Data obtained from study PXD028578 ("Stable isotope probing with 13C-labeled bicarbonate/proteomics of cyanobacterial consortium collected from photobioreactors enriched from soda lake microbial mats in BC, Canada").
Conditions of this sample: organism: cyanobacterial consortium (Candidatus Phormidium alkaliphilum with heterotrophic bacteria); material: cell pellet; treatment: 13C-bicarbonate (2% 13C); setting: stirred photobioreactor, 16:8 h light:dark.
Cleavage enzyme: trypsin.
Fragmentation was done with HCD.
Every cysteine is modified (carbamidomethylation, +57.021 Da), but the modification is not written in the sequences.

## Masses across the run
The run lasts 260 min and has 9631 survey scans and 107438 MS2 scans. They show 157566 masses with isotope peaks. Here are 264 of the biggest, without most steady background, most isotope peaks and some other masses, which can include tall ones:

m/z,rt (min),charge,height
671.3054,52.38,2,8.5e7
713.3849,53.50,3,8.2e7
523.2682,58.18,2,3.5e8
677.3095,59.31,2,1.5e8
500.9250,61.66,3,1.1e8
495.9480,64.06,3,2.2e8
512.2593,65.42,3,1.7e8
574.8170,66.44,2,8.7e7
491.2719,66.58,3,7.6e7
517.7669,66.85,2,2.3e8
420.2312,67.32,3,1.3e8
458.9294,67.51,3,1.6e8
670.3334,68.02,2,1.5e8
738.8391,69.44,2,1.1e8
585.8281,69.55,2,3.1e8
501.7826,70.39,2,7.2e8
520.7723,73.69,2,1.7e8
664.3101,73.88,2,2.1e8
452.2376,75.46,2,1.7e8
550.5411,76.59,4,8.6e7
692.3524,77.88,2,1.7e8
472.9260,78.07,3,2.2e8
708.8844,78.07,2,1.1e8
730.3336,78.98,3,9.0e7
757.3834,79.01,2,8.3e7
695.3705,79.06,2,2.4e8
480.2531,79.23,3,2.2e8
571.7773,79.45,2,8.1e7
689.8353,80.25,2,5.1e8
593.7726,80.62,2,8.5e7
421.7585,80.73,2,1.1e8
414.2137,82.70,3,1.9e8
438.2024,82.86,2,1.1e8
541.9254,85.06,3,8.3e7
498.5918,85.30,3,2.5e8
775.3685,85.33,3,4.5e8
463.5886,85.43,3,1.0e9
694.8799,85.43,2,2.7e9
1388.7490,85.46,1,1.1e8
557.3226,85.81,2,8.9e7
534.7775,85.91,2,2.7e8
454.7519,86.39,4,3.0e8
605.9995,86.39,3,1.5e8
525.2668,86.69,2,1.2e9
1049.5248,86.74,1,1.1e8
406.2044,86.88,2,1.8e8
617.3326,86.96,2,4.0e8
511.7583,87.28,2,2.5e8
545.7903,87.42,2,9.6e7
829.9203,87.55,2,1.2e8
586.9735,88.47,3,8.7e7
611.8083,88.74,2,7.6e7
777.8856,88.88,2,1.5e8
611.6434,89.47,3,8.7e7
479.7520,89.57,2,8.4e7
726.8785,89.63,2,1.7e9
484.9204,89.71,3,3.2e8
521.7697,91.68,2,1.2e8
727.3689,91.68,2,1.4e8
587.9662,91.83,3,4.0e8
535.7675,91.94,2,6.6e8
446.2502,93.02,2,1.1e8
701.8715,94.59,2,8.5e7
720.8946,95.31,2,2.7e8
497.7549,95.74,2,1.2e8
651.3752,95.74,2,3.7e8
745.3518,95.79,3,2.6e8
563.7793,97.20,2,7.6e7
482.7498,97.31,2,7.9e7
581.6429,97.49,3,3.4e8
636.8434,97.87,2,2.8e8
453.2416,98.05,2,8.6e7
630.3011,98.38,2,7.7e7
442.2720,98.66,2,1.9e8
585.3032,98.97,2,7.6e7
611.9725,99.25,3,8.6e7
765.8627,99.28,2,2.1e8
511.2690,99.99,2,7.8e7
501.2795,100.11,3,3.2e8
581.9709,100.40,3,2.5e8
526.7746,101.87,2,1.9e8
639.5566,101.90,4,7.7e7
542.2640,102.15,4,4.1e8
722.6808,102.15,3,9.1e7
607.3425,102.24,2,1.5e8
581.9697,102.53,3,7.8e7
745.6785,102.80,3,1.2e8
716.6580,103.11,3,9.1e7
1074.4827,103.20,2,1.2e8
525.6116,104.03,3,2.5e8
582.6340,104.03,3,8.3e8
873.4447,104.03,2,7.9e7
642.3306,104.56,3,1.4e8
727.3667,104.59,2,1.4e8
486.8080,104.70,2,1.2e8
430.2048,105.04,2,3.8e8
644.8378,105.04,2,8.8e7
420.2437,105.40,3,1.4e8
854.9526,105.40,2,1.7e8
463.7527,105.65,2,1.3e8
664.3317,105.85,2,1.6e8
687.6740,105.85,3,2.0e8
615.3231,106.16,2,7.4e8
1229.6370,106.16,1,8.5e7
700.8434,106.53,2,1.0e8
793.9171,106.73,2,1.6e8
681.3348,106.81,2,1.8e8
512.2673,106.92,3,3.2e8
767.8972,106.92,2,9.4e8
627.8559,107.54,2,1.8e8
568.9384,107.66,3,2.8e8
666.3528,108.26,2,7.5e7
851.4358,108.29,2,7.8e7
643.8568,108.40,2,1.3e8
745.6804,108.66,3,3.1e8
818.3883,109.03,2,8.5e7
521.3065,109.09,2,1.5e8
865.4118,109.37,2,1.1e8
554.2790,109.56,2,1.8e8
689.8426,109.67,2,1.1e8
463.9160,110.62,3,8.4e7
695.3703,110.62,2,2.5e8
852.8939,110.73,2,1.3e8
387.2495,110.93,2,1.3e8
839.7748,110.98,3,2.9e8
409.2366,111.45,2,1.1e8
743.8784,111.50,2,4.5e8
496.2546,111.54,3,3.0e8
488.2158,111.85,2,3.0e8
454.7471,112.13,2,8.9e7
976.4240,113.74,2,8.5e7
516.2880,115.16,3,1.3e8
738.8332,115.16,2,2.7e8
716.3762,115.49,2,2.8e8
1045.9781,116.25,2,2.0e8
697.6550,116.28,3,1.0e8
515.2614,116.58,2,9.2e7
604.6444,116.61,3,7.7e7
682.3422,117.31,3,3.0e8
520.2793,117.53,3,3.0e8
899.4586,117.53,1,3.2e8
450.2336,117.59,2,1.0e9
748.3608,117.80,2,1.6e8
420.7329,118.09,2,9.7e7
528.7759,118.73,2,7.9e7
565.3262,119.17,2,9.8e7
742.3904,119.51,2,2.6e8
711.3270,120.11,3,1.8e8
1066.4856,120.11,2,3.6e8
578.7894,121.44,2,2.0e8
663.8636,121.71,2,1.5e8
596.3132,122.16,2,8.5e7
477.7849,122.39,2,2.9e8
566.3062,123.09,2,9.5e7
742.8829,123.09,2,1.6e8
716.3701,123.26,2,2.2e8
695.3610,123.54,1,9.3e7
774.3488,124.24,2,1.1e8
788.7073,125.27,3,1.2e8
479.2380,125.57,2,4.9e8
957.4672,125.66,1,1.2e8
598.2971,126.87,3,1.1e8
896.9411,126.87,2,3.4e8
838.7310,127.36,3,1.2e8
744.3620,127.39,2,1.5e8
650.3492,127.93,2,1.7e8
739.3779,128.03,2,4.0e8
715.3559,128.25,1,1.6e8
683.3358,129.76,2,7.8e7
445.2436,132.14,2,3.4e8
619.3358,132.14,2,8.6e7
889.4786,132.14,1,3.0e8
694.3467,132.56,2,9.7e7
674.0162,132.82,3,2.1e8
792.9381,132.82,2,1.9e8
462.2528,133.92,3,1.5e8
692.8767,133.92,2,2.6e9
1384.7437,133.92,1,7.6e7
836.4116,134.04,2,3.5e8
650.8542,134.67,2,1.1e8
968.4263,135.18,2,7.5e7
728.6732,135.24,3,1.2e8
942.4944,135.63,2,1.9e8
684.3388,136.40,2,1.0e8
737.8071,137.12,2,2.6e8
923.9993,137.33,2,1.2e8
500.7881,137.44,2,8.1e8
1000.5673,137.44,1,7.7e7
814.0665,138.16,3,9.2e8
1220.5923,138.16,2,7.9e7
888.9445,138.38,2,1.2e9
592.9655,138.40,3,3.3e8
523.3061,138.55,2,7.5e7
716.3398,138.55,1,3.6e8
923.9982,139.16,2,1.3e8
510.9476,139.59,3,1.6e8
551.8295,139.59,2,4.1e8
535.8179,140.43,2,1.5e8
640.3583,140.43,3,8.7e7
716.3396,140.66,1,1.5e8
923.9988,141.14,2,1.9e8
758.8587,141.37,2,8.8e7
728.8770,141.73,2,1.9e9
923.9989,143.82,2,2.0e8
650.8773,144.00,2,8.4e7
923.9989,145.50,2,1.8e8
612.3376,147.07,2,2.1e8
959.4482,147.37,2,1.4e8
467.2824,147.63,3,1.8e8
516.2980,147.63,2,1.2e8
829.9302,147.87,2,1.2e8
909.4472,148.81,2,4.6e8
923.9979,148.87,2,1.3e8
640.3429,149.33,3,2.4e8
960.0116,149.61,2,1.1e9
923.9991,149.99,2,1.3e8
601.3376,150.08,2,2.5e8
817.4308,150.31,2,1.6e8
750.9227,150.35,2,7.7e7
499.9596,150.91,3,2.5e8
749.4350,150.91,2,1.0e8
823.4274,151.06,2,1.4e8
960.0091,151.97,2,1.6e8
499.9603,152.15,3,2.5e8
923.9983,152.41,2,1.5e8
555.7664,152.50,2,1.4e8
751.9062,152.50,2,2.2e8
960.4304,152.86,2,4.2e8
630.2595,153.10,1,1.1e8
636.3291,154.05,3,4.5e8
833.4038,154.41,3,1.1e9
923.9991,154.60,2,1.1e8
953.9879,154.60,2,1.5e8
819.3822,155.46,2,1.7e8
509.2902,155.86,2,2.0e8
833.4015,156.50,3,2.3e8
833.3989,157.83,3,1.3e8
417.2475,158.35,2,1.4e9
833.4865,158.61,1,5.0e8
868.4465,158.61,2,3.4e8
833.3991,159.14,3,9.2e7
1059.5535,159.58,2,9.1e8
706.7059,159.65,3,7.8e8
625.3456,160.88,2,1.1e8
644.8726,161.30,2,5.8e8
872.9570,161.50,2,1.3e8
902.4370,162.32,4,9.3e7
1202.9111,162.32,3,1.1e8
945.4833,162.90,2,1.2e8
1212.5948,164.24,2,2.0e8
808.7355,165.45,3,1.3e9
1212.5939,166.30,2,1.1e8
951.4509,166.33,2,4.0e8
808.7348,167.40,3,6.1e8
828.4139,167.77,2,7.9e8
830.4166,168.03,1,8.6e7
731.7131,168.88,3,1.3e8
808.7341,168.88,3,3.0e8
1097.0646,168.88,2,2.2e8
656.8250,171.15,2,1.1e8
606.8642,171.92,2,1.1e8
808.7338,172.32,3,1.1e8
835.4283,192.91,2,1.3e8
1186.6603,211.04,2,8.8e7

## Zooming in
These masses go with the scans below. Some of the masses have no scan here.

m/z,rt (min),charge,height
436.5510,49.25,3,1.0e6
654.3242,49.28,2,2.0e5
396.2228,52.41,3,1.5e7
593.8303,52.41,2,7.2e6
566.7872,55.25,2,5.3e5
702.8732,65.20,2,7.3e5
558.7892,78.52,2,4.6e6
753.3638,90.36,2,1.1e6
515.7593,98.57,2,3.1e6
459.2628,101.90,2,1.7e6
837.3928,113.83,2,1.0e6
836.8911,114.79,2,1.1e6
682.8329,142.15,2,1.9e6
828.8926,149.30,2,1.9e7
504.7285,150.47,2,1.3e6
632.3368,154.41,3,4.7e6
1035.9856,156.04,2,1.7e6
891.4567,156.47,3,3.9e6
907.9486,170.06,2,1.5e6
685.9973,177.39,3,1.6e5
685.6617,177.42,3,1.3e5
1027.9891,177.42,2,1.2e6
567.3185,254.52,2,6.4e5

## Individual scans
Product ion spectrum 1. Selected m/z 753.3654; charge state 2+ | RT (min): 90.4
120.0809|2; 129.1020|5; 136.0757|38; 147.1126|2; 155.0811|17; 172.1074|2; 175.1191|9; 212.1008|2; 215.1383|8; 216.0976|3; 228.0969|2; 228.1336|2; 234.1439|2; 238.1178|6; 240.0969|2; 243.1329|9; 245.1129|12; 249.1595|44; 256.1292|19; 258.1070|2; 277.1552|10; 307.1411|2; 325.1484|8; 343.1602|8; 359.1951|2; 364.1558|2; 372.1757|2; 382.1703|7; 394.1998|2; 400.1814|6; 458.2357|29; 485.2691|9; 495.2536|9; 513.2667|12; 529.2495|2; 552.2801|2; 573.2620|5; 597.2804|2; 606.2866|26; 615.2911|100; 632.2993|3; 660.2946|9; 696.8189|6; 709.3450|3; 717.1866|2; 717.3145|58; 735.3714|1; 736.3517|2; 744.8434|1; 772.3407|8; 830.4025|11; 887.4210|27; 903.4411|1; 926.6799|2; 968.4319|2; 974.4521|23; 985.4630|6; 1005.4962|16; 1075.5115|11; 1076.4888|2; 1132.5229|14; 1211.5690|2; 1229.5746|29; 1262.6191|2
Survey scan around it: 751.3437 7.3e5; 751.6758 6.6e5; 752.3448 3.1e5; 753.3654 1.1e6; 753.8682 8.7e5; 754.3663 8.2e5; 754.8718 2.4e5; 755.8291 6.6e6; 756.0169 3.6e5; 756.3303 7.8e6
Peak labels: 245.1129 is y2+, 458.2357 is y4+, 573.2620 is y5+, 660.2946 is y6+, 717.3145 is y7+, 830.4025 is y8+, 887.4210 is y9+, 974.4521 is y10+, 1132.5229 is y12+, 1229.5746 is y13+, 615.2911 is y13++, 696.8189 is y14++, 277.1552 is b2+, 529.2495 is y11-H2O++, 1211.5690 is y13-H2O+, 606.2866 is y13-H2O++, 249.1595 is a2+, 155.0811 is int PG, 228.1336 is int GIG, 238.1178 is int PGT-H2O, 256.1292 is int PGT, 343.1602 is int PGTS, 359.1951 is int TSGI, 400.1814 is int PGTSG, 513.2667 is int PGTSGI, 136.0757 is immonium Y
Ranking:
* LYPGTSGIGSDGRPE, 0.99

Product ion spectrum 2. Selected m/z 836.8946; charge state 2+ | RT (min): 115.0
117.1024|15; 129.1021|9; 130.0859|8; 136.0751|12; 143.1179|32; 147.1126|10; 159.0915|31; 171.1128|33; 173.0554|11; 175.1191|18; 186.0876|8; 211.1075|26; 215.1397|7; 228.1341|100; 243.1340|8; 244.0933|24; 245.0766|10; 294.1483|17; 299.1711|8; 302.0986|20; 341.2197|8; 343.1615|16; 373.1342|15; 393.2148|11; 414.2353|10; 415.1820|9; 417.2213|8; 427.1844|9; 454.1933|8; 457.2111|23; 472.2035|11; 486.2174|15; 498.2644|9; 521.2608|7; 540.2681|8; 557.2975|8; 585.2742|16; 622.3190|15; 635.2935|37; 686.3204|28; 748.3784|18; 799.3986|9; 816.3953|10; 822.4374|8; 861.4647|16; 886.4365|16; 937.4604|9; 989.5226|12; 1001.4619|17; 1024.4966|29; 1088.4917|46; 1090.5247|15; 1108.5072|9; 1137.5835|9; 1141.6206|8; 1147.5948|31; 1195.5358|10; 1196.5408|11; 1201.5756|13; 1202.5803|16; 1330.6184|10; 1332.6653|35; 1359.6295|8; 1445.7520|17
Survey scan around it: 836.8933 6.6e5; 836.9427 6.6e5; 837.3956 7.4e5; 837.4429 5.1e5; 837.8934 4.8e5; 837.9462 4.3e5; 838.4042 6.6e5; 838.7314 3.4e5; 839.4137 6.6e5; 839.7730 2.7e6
Peak labels: 147.1126 is y1+, 294.1483 is y2+, 457.2111 is y3+, 585.2742 is y4+, 686.3204 is y5+, 799.3986 is y6+, 886.4365 is y7+, 1001.4619 is y8+, 1201.5756 is y10+, 1330.6184 is y11+, 171.1128 is b2+, 228.1341 is b3+, 343.1615 is b4+, 472.2035 is b5+, 129.1021 is y1-H2O+, 130.0859 is y1-NH3+, 393.2148 is y3-CH4SO+, 622.3190 is y5-CH4SO+, 822.4374 is y7-CH4SO+, 937.4604 is y8-CH4SO+, 1024.4966 is y9-CH4SO+, 1137.5835 is y10-CH4SO+, 454.1933 is b5-H2O+, 143.1179 is a2+, 173.0554 is int GD, 215.1397 is int IT, 243.1340 is int EL, 244.0933 is int AGD, 245.0766 is int DE, 302.0986 is int GDE, 373.1342 is int AGDE, 415.1820 is int GDEL, 136.0751 is immonium Y, 1202.5803 is y10+ 13C
Ranking:
* VAGDELSDSITQYM[Oxidation]K, 0.99

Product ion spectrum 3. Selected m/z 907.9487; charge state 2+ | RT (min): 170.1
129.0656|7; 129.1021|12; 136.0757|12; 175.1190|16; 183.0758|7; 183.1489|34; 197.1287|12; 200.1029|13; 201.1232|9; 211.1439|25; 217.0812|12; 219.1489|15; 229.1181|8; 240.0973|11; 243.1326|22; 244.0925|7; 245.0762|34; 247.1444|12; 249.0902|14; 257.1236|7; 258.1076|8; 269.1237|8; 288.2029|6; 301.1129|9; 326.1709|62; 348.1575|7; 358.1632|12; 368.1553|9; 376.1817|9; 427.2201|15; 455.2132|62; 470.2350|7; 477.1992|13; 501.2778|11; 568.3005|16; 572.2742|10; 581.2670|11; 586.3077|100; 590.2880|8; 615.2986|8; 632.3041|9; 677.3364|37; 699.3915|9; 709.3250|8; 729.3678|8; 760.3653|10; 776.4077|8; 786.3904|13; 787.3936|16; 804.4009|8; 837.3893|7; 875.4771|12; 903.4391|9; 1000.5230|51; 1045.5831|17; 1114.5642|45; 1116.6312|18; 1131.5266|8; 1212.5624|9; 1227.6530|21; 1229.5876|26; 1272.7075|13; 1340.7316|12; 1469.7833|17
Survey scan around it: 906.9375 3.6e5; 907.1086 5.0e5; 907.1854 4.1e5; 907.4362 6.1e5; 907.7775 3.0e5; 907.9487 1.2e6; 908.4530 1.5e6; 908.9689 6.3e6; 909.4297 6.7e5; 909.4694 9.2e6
Peak labels: 586.3077 is y5+, 699.3915 is y6+, 247.1444 is b2+, 376.1817 is b3+, 632.3041 is b5+, 760.3653 is b6+, 1229.5876 is b11+, 243.1326 is y2-H2O+, 358.1632 is y3-H2O+, 568.3005 is y5-H2O+, 1212.5624 is b11-NH3+, 219.1489 is a2+, 326.1709 is int PLD, 455.2132 is int PLDE
Ranking:
* FVEQQQGGQNLPLDEI, 0.90

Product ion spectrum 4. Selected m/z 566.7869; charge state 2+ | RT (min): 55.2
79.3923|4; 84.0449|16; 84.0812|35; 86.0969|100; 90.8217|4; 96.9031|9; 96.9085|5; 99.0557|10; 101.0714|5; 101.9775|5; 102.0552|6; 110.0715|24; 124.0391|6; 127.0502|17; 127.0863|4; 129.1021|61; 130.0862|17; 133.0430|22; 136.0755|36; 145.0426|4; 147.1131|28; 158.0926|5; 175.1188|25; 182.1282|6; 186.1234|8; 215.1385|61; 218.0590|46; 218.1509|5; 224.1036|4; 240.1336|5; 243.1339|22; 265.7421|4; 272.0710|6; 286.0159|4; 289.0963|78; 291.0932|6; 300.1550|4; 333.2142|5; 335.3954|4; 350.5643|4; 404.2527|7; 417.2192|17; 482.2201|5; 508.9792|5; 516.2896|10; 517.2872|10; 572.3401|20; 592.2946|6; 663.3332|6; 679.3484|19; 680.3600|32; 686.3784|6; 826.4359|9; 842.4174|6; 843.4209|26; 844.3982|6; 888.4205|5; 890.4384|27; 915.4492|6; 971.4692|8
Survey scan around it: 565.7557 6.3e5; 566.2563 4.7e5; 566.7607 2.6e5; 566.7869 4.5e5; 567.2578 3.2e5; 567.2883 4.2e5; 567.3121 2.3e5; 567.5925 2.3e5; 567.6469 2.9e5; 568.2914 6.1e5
Peak labels: 147.1131 is y1+, 333.2142 is y3+, 404.2527 is y4+, 572.3401 is y6+, 686.3784 is y7+, 417.2192 is y8++, 890.4384 is y9+, 243.1339 is b2+, 300.1550 is b3+, 129.1021 is y1-H2O+, 130.0862 is y1-NH3+, 826.4359 is y9-CH4SO+, 215.1385 is a2+, 240.1336 is int PAA, 84.0449 is immonium E-H2O, 84.0812 is immonium K-NH3, 86.0969 is immonium L/I, 102.0552 is immonium E
Ranking:
* LEGM[Oxidation]NPAASVK, 0.99
Probably mixed in: CGAYYVNQR (2+, m/z 565.76): 175.1188 is y1+, 218.0590 is b2+, 289.0963 is b3+, 516.2896 is y4+, 679.3484 is y5+, 842.4174 is y6+

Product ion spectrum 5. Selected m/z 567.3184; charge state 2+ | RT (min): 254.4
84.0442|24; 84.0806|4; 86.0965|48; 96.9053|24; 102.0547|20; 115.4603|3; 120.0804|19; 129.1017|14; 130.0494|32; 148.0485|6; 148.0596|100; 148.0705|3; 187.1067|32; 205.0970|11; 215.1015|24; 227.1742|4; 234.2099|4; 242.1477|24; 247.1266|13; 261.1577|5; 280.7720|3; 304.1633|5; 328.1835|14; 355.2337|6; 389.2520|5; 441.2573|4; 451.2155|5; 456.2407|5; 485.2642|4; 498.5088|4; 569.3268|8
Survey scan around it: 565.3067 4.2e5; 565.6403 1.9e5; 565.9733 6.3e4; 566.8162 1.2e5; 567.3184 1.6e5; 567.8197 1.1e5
Peak labels: 148.0596 is y1+, 247.1266 is y2+, 451.2155 is y4+, 215.1015 is b2+, 328.1835 is b3+, 456.2407 is b4+, 569.3268 is b5+, 130.0494 is y1-H2O+, 187.1067 is a2+, 205.0970 is int FG, 227.1742 is int LL, 242.1477 is int LQ, 261.1577 is int LF, 304.1633 is int FGV, 355.2337 is int LQL, 84.0442 is immonium E-H2O, 86.0965 is immonium L/I, 102.0547 is immonium E, 120.0804 is immonium F
Ranking:
* DVLQLLFGVE picked at isotope +1, 0.99

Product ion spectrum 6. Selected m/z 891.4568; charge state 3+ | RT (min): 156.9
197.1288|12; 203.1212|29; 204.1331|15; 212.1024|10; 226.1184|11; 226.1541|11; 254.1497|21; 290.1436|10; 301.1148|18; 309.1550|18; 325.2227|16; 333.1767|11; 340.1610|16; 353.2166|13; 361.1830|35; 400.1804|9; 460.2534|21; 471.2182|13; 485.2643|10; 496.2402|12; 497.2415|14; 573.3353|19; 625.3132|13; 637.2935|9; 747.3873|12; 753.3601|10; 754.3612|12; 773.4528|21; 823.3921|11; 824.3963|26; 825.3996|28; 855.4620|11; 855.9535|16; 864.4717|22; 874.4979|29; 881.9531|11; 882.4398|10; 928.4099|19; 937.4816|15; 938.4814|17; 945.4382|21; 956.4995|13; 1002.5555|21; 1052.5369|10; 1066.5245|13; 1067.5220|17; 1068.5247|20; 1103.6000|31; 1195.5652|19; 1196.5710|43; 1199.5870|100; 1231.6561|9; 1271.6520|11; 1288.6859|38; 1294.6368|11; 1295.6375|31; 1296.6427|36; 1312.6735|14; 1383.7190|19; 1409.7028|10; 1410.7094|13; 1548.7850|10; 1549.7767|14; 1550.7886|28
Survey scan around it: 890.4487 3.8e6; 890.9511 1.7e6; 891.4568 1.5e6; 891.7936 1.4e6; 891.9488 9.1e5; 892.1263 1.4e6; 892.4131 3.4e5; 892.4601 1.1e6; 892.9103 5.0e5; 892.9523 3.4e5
Peak labels: 290.1436 is y2+, 361.1830 is y3+, 460.2534 is y4+, 573.3353 is y5+, 773.4528 is y7+, 874.4979 is y8+, 1002.5555 is y9+, 1103.6000 is y10+, 1231.6561 is y11+, 1288.6859 is y12+, 864.4717 is y17++, 945.4382 is b9+, 1271.6520 is y12-NH3+, 855.4620 is y17-H2O++, 855.9535 is y17-NH3++, 937.4816 is y18-NH3++, 637.2935 is b6-NH3+, 928.4099 is b9-NH3+, 226.1184 is int PGA, 340.1610 is int PNQ
Ranking:
* NSPNQIAGYPGATLGQTQTSILVADR, 0.90

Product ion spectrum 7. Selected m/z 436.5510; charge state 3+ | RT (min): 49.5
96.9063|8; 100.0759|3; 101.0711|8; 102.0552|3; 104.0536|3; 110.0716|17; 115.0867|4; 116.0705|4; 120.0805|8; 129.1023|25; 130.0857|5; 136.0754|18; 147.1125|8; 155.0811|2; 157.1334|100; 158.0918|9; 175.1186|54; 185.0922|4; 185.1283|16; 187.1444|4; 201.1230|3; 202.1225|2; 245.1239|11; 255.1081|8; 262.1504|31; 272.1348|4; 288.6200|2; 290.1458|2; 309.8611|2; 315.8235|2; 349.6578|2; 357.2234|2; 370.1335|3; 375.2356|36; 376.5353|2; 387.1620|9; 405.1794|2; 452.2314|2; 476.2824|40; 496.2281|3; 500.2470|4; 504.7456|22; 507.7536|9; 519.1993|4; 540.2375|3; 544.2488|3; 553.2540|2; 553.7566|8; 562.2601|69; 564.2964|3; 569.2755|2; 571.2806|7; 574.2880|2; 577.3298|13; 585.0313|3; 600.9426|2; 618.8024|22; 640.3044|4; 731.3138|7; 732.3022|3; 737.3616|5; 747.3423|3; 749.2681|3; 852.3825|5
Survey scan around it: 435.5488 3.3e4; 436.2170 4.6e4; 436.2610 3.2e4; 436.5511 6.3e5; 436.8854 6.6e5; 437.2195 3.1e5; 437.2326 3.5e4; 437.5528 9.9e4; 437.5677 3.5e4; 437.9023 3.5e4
Peak labels: 175.1186 is y1+, 262.1504 is y2+, 375.2356 is y3+, 476.2824 is y4+, 577.3298 is y5+, 737.3616 is y6+, 852.3825 is y7+, 504.7456 is y8++, 562.2601 is y9++, 618.8024 is y10++, 185.1283 is b2+, 571.2806 is b5+, 731.3138 is b6+, 158.0918 is y1-NH3+, 245.1239 is y2-NH3+, 357.2234 is y3-H2O+, 553.2540 is y9-H2O++, 157.1334 is a2+, 201.1230 is int LS, 272.1348 is int DR, 387.1620 is int DRD, 500.2470 is int LDRD
Ranking:
* ALDRDCTTLSR, 0.99

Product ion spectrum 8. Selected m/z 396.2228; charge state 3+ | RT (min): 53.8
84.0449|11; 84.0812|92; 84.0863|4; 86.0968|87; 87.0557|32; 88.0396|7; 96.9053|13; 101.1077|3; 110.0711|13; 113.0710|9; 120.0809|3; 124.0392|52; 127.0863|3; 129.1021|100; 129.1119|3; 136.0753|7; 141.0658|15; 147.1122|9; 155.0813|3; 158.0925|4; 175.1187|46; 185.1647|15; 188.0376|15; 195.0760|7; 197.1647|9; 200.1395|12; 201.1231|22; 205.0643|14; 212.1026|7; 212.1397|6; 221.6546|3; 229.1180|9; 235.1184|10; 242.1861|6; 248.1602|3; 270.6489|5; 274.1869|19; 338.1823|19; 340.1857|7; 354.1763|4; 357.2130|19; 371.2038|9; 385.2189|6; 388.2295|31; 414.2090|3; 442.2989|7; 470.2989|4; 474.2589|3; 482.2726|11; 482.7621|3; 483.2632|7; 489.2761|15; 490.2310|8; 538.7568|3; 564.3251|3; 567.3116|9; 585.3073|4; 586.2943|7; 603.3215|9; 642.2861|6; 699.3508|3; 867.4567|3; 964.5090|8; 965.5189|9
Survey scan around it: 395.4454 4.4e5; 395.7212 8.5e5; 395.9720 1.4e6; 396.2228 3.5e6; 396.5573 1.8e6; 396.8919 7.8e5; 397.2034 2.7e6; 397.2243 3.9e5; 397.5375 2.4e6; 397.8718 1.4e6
Peak labels: 175.1187 is y1+, 274.1869 is y2+, 388.2295 is y3+, 489.2761 is y4+, 603.3215 is y5+, 242.1861 is b2+, 357.2130 is b3+, 470.2989 is b4+, 158.0925 is y1-NH3+, 371.2038 is y3-NH3+, 585.3073 is y5-H2O+, 586.2943 is y5-NH3+, 699.3508 is y6-H2O+, 340.1857 is b3-NH3+, 567.3116 is b5-NH3+, 101.1077 is a1+, 442.2989 is a4+, 84.0812 is immonium K-NH3, 86.0968 is immonium L/I, 87.0557 is immonium N, 88.0396 is immonium D, 129.1119 is immonium R
Ranking:
* KIDINNTNVR, 0.99

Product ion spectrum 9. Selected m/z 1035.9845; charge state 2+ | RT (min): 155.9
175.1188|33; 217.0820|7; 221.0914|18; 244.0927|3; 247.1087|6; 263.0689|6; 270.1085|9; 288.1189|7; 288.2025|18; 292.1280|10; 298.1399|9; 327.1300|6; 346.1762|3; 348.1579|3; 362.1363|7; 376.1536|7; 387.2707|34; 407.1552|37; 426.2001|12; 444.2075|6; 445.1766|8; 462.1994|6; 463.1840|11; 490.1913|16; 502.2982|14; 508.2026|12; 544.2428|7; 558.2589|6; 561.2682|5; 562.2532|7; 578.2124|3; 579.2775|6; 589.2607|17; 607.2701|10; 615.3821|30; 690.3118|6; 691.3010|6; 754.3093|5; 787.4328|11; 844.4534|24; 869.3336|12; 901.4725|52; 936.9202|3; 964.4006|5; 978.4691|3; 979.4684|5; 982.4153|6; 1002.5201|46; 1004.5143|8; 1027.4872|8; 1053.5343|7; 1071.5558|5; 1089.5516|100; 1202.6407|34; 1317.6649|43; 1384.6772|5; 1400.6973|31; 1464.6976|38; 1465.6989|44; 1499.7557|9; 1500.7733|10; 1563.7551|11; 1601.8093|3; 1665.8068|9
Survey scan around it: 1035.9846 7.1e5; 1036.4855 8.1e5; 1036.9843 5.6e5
Peak labels: 175.1188 is y1+, 288.2025 is y2+, 387.2707 is y3+, 502.2982 is y4+, 615.3821 is y5+, 787.4328 is y7+, 844.4534 is y8+, 901.4725 is y9+, 1002.5201 is y10+, 1089.5516 is y11+, 1202.6407 is y12+, 1317.6649 is y13+, 1464.6976 is y14+, 1563.7551 is y15+, 221.0914 is b2+, 292.1280 is b3+, 407.1552 is b4+, 508.2026 is b5+, 607.2701 is b6+, 754.3093 is b7+, 869.3336 is b8+, 982.4153 is b9+, 1400.6973 is y14-CH4SO+, 490.1913 is b5-H2O+, 589.2607 is b6-H2O+, 690.3118 is b7-CH4SO+, 964.4006 is b9-H2O+, 579.2775 is a6+, 217.0820 is int DT, 244.0927 is int GAD, 247.1087 is int VM[Oxidation], 263.0689 is int M[Oxidation]D, 270.1085 is int ADT-H2O, 288.1189 is int ADT, 348.1579 is int TVM[Oxidation], 362.1363 is int VM[Oxidation]D, 376.1536 is int M[Oxidation]DL, 463.1840 is int DTVM[Oxidation], 1465.6989 is y14+ 13C
Ranking:
* YGADTVM[Oxidation]DLSTGGGDLDVIR, 0.99

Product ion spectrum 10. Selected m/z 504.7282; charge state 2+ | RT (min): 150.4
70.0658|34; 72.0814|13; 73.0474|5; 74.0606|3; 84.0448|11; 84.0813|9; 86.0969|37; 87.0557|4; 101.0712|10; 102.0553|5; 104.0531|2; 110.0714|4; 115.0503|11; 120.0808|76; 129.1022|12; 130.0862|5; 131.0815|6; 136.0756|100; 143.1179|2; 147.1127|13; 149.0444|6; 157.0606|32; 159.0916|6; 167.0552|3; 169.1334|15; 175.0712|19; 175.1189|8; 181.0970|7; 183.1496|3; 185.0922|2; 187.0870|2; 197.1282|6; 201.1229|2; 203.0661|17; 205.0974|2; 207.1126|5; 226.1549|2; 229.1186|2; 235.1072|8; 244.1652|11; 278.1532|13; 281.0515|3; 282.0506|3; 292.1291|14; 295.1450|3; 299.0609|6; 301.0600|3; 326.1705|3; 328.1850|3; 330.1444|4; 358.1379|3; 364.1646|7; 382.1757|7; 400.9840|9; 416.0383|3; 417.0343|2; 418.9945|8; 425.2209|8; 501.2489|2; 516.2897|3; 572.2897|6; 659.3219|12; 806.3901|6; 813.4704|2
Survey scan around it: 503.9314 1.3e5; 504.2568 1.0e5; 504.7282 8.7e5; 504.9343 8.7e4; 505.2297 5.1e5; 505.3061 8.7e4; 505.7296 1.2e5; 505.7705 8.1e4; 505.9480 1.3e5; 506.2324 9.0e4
Peak labels: 147.1127 is y1+, 278.1532 is y2+, 425.2209 is y3+, 572.2897 is y4+, 659.3219 is y5+, 806.3901 is y6+, 203.0661 is b2+, 129.1022 is y1-H2O+, 130.0862 is y1-NH3+, 175.0712 is a2+, 364.1646 is int FSF-H2O, 382.1757 is int FSF, 84.0813 is immonium K-NH3, 104.0531 is immonium M, 120.0808 is immonium F
Ranking:
* SDFSFFMK, 0.99

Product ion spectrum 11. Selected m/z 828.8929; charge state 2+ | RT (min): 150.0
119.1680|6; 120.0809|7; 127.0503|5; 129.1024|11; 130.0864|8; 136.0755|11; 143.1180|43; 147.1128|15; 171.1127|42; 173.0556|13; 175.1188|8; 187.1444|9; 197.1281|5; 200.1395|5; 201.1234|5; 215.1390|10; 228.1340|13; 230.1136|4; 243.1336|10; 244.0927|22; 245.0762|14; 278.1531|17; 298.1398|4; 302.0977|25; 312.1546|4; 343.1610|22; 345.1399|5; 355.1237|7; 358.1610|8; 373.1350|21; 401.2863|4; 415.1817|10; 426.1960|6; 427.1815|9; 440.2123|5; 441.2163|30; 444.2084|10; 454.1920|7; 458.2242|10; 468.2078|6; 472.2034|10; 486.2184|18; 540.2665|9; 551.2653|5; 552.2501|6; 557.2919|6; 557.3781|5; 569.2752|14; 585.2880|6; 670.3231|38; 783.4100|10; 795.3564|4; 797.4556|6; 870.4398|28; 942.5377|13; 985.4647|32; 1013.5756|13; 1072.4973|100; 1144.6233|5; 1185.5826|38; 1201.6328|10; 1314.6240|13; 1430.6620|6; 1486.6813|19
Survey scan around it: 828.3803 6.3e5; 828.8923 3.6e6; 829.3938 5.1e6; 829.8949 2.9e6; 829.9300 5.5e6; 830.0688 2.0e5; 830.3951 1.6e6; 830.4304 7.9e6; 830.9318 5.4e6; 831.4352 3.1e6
Compared with scan 2, this peptide measures about 16.00 Da lighter. The peaks in common include scan 2's b2+, b3+, b4+, b5+ and y1+. Shifted by that mass: that scan's y2+ to 278.1531, y3+ to 441.2163, y4+ to 569.2752, y5+ to 670.3231, y6+ to 783.4100.
Peak labels: 147.1128 is y1+, 278.1531 is y2+, 441.2163 is y3+, 569.2752 is y4+, 670.3231 is y5+, 783.4100 is y6+, 870.4398 is y7+, 985.4647 is y8+, 1072.4973 is y9+, 1185.5826 is y10+, 1314.6240 is y11+, 1486.6813 is y13+, 171.1127 is b2+, 228.1340 is b3+, 343.1610 is b4+, 472.2034 is b5+, 585.2880 is b6+, 129.1024 is y1-H2O+, 130.0864 is y1-NH3+, 551.2653 is y4-H2O+, 552.2501 is y4-NH3+, 454.1920 is b5-H2O+, 143.1180 is a2+, 200.1395 is a3+, 444.2084 is a5+, 557.2919 is a6+, 173.0556 is int GD, 187.1444 is int IT-CO, 197.1281 is int IT-H2O, 201.1234 is int LS, 215.1390 is int IT, 230.1136 is int TQ, 243.1336 is int EL, 244.0927 is int AGD, 245.0762 is int DE, 302.0977 is int GDE, 358.1610 is int DEL, 373.1350 is int AGDE, 415.1817 is int GDEL, 136.0755 is immonium Y
Ranking:
* VAGDELSDSITQYMK, 0.99

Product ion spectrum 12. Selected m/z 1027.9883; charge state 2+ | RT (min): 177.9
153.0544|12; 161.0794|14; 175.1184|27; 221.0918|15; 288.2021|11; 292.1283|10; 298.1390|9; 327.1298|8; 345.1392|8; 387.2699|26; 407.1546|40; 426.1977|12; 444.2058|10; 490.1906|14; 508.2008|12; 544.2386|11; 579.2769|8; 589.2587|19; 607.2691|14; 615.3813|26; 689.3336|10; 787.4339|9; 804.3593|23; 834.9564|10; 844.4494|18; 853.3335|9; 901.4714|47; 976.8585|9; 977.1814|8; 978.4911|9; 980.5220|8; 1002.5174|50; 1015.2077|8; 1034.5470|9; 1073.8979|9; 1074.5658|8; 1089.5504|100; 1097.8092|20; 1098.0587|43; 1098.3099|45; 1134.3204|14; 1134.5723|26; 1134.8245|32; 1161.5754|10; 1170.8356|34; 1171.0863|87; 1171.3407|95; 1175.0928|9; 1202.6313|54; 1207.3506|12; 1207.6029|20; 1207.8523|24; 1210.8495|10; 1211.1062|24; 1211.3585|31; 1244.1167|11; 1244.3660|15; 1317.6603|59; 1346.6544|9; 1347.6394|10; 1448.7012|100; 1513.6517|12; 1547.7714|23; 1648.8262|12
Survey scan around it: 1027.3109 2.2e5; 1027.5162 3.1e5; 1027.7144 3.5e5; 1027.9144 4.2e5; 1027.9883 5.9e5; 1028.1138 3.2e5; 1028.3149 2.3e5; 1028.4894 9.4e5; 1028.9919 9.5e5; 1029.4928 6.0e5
Relative to scan 9, the neutral mass is about 15.99 Da lighter. Shared peaks include scan 9's y5+, y7+, y8+, y9+, y10+, y11+, y12+ and y13+. Moved by the same mass: that scan's b8+ to 853.3335, y14+ to 1448.7012, y15+ to 1547.7714.
Peak labels: 175.1184 is y1+, 288.2021 is y2+, 387.2699 is y3+, 615.3813 is y5+, 787.4339 is y7+, 844.4494 is y8+, 901.4714 is y9+, 1002.5174 is y10+, 1089.5504 is y11+, 1202.6313 is y12+, 1317.6603 is y13+, 1448.7012 is y14+, 1547.7714 is y15+, 1648.8262 is y16+, 221.0918 is b2+, 292.1283 is b3+, 407.1546 is b4+, 508.2008 is b5+, 607.2691 is b6+, 853.3335 is b8+, 490.1906 is b5-H2O+, 589.2587 is b6-H2O+, 579.2769 is a6+, 345.1392 is int GADT
Ranking:
* YGADTVMDLSTGGGDLDVIR, 0.99

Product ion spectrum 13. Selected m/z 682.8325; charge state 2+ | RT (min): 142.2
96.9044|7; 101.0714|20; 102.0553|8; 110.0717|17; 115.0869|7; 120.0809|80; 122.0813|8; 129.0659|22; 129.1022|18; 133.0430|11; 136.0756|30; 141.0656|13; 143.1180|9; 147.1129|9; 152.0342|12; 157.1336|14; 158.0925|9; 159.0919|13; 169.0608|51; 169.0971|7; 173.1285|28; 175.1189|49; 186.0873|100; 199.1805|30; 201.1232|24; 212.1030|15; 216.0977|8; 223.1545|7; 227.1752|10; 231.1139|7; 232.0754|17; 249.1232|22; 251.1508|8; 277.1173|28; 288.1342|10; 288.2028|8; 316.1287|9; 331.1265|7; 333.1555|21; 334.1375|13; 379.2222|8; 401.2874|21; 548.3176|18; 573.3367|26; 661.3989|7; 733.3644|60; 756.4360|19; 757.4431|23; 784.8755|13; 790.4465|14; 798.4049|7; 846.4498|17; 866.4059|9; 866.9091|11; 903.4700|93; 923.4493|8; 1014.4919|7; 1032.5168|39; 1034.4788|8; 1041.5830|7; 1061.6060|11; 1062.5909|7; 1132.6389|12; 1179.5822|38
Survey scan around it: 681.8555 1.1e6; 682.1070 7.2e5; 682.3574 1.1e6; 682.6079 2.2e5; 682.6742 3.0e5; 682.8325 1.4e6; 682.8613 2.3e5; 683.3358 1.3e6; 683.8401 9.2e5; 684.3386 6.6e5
Peak labels: 175.1189 is y1+, 288.2028 is y2+, 401.2874 is y3+, 573.3367 is y5+, 733.3644 is y6+, 846.4498 is y7+, 903.4700 is y8+, 1032.5168 is y9+, 1179.5822 is y10+, 186.0873 is b2+, 333.1555 is b3+, 169.0608 is b2-NH3+, 316.1287 is b3-NH3+, 158.0925 is a2+, 199.1805 is int LL-CO, 227.1752 is int LL, 249.1232 is int FE-CO, 277.1173 is int FE, 334.1375 is int FEG, 101.0714 is immonium Q, 102.0553 is immonium E, 120.0809 is immonium F, 133.0430 is immonium C(cam)
Ranking:
* GQFEGLCGDLLR, 0.99

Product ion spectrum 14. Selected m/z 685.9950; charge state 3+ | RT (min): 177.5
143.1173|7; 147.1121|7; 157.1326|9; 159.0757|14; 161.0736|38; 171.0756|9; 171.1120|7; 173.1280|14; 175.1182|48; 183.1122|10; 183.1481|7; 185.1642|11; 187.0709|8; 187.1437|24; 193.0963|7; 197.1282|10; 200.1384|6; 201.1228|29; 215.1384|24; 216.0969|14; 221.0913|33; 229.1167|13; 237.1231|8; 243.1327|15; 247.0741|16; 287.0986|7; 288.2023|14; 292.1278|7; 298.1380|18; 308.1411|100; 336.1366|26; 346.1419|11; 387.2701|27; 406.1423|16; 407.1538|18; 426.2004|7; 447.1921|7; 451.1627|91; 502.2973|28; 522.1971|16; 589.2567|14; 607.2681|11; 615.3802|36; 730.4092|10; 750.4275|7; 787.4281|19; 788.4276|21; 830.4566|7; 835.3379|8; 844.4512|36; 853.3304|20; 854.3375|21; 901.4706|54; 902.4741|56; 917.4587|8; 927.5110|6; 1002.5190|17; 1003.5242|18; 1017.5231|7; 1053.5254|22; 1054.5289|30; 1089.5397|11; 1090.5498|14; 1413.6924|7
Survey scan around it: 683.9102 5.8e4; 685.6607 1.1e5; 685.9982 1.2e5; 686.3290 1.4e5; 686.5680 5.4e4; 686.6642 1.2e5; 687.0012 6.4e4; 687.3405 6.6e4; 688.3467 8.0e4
Peak labels: 175.1182 is y1+, 288.2023 is y2+, 387.2701 is y3+, 502.2973 is y4+, 615.3802 is y5+, 730.4092 is y6+, 787.4281 is y7+, 844.4512 is y8+, 901.4706 is y9+, 1002.5190 is y10+, 1089.5397 is y11+, 221.0913 is b2+, 292.1278 is b3+, 407.1538 is b4+, 607.2681 is b6+, 853.3304 is b8+, 589.2567 is b6-H2O+, 193.0963 is a2+, 216.0969 is int TGG, 287.0986 is int GGGD, 346.1419 is int VMD, 447.1921 is int DTVM, 788.4276 is y7+ 13C, 854.3375 is b8+ 13C, 902.4741 is y9+ 13C, 1003.5242 is y10+ 13C, 1090.5498 is y11+ 13C
Ranking:
* YGADTVMDLSTGGGDLDVIR picked at isotope +1, 0.99

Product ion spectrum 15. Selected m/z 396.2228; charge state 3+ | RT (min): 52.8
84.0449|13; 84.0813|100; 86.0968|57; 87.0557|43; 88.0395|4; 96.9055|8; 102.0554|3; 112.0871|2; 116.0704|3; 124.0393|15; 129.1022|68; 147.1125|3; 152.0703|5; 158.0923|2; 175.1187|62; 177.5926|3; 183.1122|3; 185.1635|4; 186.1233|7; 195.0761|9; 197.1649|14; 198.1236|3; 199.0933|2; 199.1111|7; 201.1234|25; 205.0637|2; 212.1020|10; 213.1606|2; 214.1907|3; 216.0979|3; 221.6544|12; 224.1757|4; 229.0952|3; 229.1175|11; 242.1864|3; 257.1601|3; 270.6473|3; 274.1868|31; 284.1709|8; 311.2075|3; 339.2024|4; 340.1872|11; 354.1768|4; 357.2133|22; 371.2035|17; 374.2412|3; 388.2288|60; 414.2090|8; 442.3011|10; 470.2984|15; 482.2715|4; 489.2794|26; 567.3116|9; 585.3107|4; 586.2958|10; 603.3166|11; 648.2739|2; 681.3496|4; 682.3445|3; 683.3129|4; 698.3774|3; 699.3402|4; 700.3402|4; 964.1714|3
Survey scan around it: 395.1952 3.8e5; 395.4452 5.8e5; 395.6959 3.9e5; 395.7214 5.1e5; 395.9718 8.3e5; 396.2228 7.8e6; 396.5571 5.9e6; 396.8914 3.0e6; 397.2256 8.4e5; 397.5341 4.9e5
The same precursor as scan 8. The peaks in common include that scan's b2+, b3+, b4+, y1+, y2+, y3+, y4+ and y5+.
Peak labels: 175.1187 is y1+, 274.1868 is y2+, 388.2288 is y3+, 489.2794 is y4+, 603.3166 is y5+, 242.1864 is b2+, 357.2133 is b3+, 470.2984 is b4+, 698.3774 is b6+, 158.0923 is y1-NH3+, 257.1601 is y2-NH3+, 371.2035 is y3-NH3+, 585.3107 is y5-H2O+, 586.2958 is y5-NH3+, 699.3402 is y6-H2O+, 700.3402 is y6-NH3+, 224.1757 is b2-H2O+, 339.2024 is b3-H2O+, 340.1872 is b3-NH3+, 567.3116 is b5-NH3+, 681.3496 is b6-NH3+, 214.1907 is a2+, 442.3011 is a4+, 201.1234 is int ID-CO, 216.0979 is int NT, 229.0952 is int NN, 229.1175 is int ID, 84.0813 is immonium K-NH3, 86.0968 is immonium L/I, 87.0557 is immonium N, 88.0395 is immonium D, 112.0871 is immonium R-NH3
Ranking:
* KIDINNTNVR, 0.99

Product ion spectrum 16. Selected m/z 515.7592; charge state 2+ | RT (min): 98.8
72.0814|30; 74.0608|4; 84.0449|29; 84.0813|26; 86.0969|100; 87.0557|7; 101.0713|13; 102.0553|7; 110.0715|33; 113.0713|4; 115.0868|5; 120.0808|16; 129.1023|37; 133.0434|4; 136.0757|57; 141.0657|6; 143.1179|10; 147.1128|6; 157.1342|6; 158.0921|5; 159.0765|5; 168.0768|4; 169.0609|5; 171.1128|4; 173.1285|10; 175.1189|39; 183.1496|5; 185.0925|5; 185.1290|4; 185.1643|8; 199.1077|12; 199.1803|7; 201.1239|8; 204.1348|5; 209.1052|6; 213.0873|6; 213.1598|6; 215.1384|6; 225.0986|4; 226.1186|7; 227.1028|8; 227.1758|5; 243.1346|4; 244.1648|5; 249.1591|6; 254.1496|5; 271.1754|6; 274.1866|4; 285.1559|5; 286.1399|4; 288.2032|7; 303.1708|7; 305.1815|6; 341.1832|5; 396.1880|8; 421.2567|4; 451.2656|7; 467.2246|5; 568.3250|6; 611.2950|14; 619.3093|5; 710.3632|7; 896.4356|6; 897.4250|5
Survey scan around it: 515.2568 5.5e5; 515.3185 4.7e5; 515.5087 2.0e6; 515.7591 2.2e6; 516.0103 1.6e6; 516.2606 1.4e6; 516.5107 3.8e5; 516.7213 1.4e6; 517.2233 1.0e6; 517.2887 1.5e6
Peak labels: 175.1189 is y1+, 274.1866 is y2+, 421.2567 is y3+, 568.3250 is y4+, 158.0921 is y1-NH3+, 72.0814 is immonium V, 84.0449 is immonium Q-NH3, 87.0557 is immonium N, 101.0713 is immonium Q, 120.0808 is immonium F, 136.0757 is immonium Y
Ranking:
* YGNQFFVR, 0.99

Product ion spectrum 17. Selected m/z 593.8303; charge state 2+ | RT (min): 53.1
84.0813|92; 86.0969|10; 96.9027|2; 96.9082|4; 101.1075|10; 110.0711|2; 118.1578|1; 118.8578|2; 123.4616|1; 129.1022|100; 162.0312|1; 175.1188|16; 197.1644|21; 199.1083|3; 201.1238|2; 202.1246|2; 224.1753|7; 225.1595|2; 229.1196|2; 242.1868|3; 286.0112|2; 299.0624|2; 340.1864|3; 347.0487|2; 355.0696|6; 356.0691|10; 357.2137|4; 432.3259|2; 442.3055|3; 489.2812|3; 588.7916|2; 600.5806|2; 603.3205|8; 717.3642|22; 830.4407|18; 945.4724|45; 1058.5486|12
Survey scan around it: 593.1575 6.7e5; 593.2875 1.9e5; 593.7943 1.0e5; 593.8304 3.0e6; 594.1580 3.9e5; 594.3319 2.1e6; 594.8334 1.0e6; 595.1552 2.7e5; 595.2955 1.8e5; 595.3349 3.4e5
The same neutral mass as scan 8, at another charge. Recurring here: scan 8's b2+, b3+, y1+, y4+ and y5+.
Peak labels: 175.1188 is y1+, 489.2812 is y4+, 603.3205 is y5+, 717.3642 is y6+, 830.4407 is y7+, 945.4724 is y8+, 1058.5486 is y9+, 242.1868 is b2+, 357.2137 is b3+, 224.1753 is b2-H2O+, 225.1595 is b2-NH3+, 340.1864 is b3-NH3+, 101.1075 is a1+, 84.0813 is immonium K-NH3, 86.0969 is immonium L/I
Ranking:
* KIDINNTNVR, 0.99

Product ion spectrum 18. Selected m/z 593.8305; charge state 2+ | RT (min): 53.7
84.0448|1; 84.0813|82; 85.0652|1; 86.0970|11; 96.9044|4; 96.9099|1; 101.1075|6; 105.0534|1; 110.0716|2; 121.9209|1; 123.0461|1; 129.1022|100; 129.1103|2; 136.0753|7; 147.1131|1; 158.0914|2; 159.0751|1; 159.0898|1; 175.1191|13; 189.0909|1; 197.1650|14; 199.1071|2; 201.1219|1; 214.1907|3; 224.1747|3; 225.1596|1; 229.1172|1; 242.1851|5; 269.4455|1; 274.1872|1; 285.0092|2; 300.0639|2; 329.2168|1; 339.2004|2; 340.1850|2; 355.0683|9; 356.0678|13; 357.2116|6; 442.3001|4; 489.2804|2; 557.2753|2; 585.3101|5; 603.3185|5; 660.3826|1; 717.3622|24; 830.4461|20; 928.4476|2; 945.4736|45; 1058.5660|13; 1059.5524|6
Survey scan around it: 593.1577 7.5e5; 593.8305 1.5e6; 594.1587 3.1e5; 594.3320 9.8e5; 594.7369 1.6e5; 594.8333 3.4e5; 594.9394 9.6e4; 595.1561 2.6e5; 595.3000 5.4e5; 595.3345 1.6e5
The same neutral mass as scan 8, in a different charge state and at about the same time. The peaks in common include scan 8's b2+, b3+, y1+, y2+, y4+ and y5+.
Peak labels: 175.1191 is y1+, 274.1872 is y2+, 489.2804 is y4+, 603.3185 is y5+, 717.3622 is y6+, 830.4461 is y7+, 945.4736 is y8+, 1058.5660 is y9+, 242.1851 is b2+, 357.2116 is b3+, 158.0914 is y1-NH3+, 928.4476 is y8-NH3+, 224.1747 is b2-H2O+, 225.1596 is b2-NH3+, 339.2004 is b3-H2O+, 340.1850 is b3-NH3+, 101.1075 is a1+, 214.1907 is a2+, 329.2168 is a3+, 585.3101 is prec-NH3++, 84.0813 is immonium K-NH3, 86.0970 is immonium L/I
Ranking:
* KIDINNTNVR, 0.99

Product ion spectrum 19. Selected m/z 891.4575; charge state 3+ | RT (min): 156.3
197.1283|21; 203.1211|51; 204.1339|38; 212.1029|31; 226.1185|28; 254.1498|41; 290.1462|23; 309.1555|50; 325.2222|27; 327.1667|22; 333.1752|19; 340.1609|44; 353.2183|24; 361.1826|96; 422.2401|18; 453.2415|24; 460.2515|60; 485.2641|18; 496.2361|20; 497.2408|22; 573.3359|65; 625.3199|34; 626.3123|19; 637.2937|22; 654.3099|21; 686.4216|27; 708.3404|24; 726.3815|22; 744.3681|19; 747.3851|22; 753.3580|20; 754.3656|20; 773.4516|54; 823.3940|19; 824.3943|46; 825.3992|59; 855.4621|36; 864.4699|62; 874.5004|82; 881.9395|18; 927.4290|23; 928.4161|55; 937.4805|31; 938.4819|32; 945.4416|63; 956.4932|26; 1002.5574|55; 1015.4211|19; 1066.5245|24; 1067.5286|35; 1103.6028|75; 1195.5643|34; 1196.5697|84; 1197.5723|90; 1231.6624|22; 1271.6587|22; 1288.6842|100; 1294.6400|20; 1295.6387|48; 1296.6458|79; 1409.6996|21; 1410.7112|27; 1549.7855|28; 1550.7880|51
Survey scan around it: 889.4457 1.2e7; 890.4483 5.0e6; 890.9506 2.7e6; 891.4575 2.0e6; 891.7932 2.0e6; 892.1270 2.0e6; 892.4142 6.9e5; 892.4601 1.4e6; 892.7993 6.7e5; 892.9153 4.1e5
Same precursor as scan 6. The peaks in common include that scan's y5+, y7+, y8+, y9+, y10+, y11+, y12+ and y17++.
Peak labels: 290.1462 is y2+, 361.1826 is y3+, 460.2515 is y4+, 573.3359 is y5+, 686.4216 is y6+, 773.4516 is y7+, 874.5004 is y8+, 1002.5574 is y9+, 1103.6028 is y10+, 1231.6624 is y11+, 1288.6842 is y12+, 864.4699 is y17++, 945.4416 is b9+, 1271.6587 is y12-NH3+, 855.4621 is y17-H2O++, 937.4805 is y18-NH3++, 637.2937 is b6-NH3+, 927.4290 is b9-H2O+, 928.4161 is b9-NH3+, 212.1029 is int PN, 226.1185 is int PGA, 327.1667 is int PGAT, 340.1609 is int PNQ
Ranking:
* NSPNQIAGYPGATLGQTQTSILVADR, 0.99

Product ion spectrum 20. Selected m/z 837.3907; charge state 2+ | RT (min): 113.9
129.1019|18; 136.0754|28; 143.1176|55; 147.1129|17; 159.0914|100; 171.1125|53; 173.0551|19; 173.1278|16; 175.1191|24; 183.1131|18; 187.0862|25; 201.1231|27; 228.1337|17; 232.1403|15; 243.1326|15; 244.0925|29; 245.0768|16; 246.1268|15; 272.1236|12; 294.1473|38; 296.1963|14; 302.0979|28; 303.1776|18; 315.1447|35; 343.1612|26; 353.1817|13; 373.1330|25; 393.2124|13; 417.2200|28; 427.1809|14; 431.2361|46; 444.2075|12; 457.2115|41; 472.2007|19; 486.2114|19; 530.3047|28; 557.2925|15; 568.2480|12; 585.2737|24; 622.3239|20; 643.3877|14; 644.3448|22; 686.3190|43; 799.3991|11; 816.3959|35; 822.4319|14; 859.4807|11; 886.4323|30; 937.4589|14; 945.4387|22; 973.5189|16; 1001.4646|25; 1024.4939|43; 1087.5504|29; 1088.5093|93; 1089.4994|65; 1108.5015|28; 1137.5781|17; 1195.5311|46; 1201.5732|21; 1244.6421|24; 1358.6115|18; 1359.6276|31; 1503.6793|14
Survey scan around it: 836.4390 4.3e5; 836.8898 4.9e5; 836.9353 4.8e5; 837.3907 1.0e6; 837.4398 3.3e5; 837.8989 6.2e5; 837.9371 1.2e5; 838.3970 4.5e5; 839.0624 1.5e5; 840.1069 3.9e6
Peak labels: 147.1129 is y1+, 294.1473 is y2+, 457.2115 is y3+, 585.2737 is y4+, 686.3190 is y5+, 799.3991 is y6+, 886.4323 is y7+, 1001.4646 is y8+, 1201.5732 is y10+, 171.1125 is b2+, 228.1337 is b3+, 343.1612 is b4+, 472.2007 is b5+, 1088.5093 is b11+, 129.1019 is y1-H2O+, 393.2124 is y3-CH4SO+, 568.2480 is y4-NH3+, 822.4319 is y7-CH4SO+, 937.4589 is y8-CH4SO+, 1024.4939 is y9-CH4SO+, 1137.5781 is y10-CH4SO+, 143.1176 is a2+, 444.2075 is a5+, 244.0925 is int AGD, 302.0979 is int GDE, 373.1330 is int AGDE, 136.0754 is immonium Y
Ranking:
* VAGDELSDSITQYM[Oxidation]K picked at isotope +1, 0.99

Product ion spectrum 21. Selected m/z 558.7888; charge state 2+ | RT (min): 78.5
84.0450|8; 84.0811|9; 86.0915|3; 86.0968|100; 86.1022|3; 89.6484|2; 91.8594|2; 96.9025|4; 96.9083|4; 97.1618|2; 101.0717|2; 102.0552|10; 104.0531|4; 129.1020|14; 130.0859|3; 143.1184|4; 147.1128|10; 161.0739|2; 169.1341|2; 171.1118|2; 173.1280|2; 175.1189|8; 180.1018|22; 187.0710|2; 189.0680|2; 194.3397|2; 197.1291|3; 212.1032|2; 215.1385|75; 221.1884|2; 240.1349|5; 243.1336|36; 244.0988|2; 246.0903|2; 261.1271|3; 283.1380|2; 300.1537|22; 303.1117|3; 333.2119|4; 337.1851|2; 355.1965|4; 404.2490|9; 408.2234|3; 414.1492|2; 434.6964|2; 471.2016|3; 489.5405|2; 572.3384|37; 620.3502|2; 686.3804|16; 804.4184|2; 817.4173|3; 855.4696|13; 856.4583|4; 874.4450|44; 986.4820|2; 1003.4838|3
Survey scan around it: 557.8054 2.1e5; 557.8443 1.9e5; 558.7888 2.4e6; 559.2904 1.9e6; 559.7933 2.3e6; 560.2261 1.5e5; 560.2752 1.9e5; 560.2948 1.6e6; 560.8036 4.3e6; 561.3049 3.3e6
Relative to scan 4, the neutral mass is about 16.00 Da lighter. Shared peaks include that scan's b2+, b3+, y1+, y3+, y4+, y6+ and y7+. Moved by the same mass: that scan's y9+ to 874.4450.
Peak labels: 147.1128 is y1+, 333.2119 is y3+, 404.2490 is y4+, 572.3384 is y6+, 686.3804 is y7+, 817.4173 is y8+, 874.4450 is y9+, 1003.4838 is y10+, 243.1336 is b2+, 300.1537 is b3+, 129.1020 is y1-H2O+, 130.0859 is y1-NH3+, 215.1385 is a2+, 161.0739 is int GM-CO, 187.0710 is int EG, 189.0680 is int GM, 212.1032 is int NP, 240.1349 is int PAA, 246.0903 is int MN, 283.1380 is int NPA, 303.1117 is int GMN, 84.0450 is immonium E-H2O, 84.0811 is immonium K-NH3, 86.0968 is immonium L/I, 102.0552 is immonium E, 104.0531 is immonium M
Ranking:
* LEGMNPAASVK, 0.99

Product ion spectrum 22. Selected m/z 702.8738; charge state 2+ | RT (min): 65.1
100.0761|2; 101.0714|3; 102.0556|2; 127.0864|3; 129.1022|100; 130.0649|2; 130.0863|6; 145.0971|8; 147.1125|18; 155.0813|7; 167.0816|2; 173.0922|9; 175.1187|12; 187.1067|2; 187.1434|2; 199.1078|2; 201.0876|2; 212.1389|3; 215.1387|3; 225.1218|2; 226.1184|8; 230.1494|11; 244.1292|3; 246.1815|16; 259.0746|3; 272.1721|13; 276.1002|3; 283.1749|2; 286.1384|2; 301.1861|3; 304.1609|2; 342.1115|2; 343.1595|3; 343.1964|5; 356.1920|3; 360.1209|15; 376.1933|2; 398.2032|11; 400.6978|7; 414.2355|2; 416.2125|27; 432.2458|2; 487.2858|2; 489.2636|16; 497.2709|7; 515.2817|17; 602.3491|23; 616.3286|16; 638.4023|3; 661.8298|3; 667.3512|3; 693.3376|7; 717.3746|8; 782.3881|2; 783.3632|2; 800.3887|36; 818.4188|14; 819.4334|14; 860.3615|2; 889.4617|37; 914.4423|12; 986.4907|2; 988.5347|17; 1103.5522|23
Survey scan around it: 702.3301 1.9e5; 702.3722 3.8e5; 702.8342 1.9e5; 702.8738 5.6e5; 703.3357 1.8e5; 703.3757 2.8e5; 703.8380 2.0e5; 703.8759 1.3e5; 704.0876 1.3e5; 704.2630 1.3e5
Peak labels: 147.1125 is y1+, 246.1815 is y2+, 432.2458 is y4+, 489.2636 is y5+, 602.3491 is y6+, 717.3746 is y7+, 818.4188 is y8+, 889.4617 is y9+, 988.5347 is y10+, 1103.5522 is y11+, 616.3286 is y12++, 173.0922 is b2+, 301.1861 is b3+, 416.2125 is b4+, 515.2817 is b5+, 129.1022 is y1-H2O+, 130.0863 is y1-NH3+, 414.2355 is y4-H2O+, 155.0813 is b2-H2O+, 283.1749 is b3-H2O+, 398.2032 is b4-H2O+, 497.2709 is b5-H2O+, 145.0971 is a2+, 487.2858 is a5+, 212.1389 is int TK-H2O, 230.1494 is int TK, 244.1292 is int KD, 286.1384 is int DVA, 343.1595 is int DIGG, 343.1964 is int KDV, 102.0556 is immonium E
Ranking:
* ATKDVATDIGGEVK picked at isotope +1, 0.99

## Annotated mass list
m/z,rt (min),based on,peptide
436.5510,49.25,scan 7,ALDRDCTTLSR
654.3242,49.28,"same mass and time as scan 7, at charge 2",ALDRDCTTLSR
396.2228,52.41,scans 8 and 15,KIDINNTNVR
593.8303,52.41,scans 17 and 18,KIDINNTNVR
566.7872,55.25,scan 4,LEGM[Oxidation]NPAASVK
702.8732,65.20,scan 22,ATKDVATDIGGEVK picked at isotope +1
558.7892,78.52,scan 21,LEGMNPAASVK
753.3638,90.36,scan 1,LYPGTSGIGSDGRPE
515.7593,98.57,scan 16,YGNQFFVR
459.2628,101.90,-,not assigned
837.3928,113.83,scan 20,VAGDELSDSITQYM[Oxidation]K picked at isotope +1
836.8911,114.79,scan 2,VAGDELSDSITQYM[Oxidation]K
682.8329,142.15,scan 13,GQFEGLCGDLLR
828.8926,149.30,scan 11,VAGDELSDSITQYMK
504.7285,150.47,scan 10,SDFSFFMK
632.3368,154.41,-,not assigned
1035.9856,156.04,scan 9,YGADTVM[Oxidation]DLSTGGGDLDVIR
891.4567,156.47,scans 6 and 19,NSPNQIAGYPGATLGQTQTSILVADR
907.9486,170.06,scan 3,FVEQQQGGQNLPLDEI
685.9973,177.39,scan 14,YGADTVMDLSTGGGDLDVIR picked at isotope +1
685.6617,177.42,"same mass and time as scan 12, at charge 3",YGADTVMDLSTGGGDLDVIR
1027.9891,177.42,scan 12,YGADTVMDLSTGGGDLDVIR
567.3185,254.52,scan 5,DVLQLLFGVE picked at isotope +1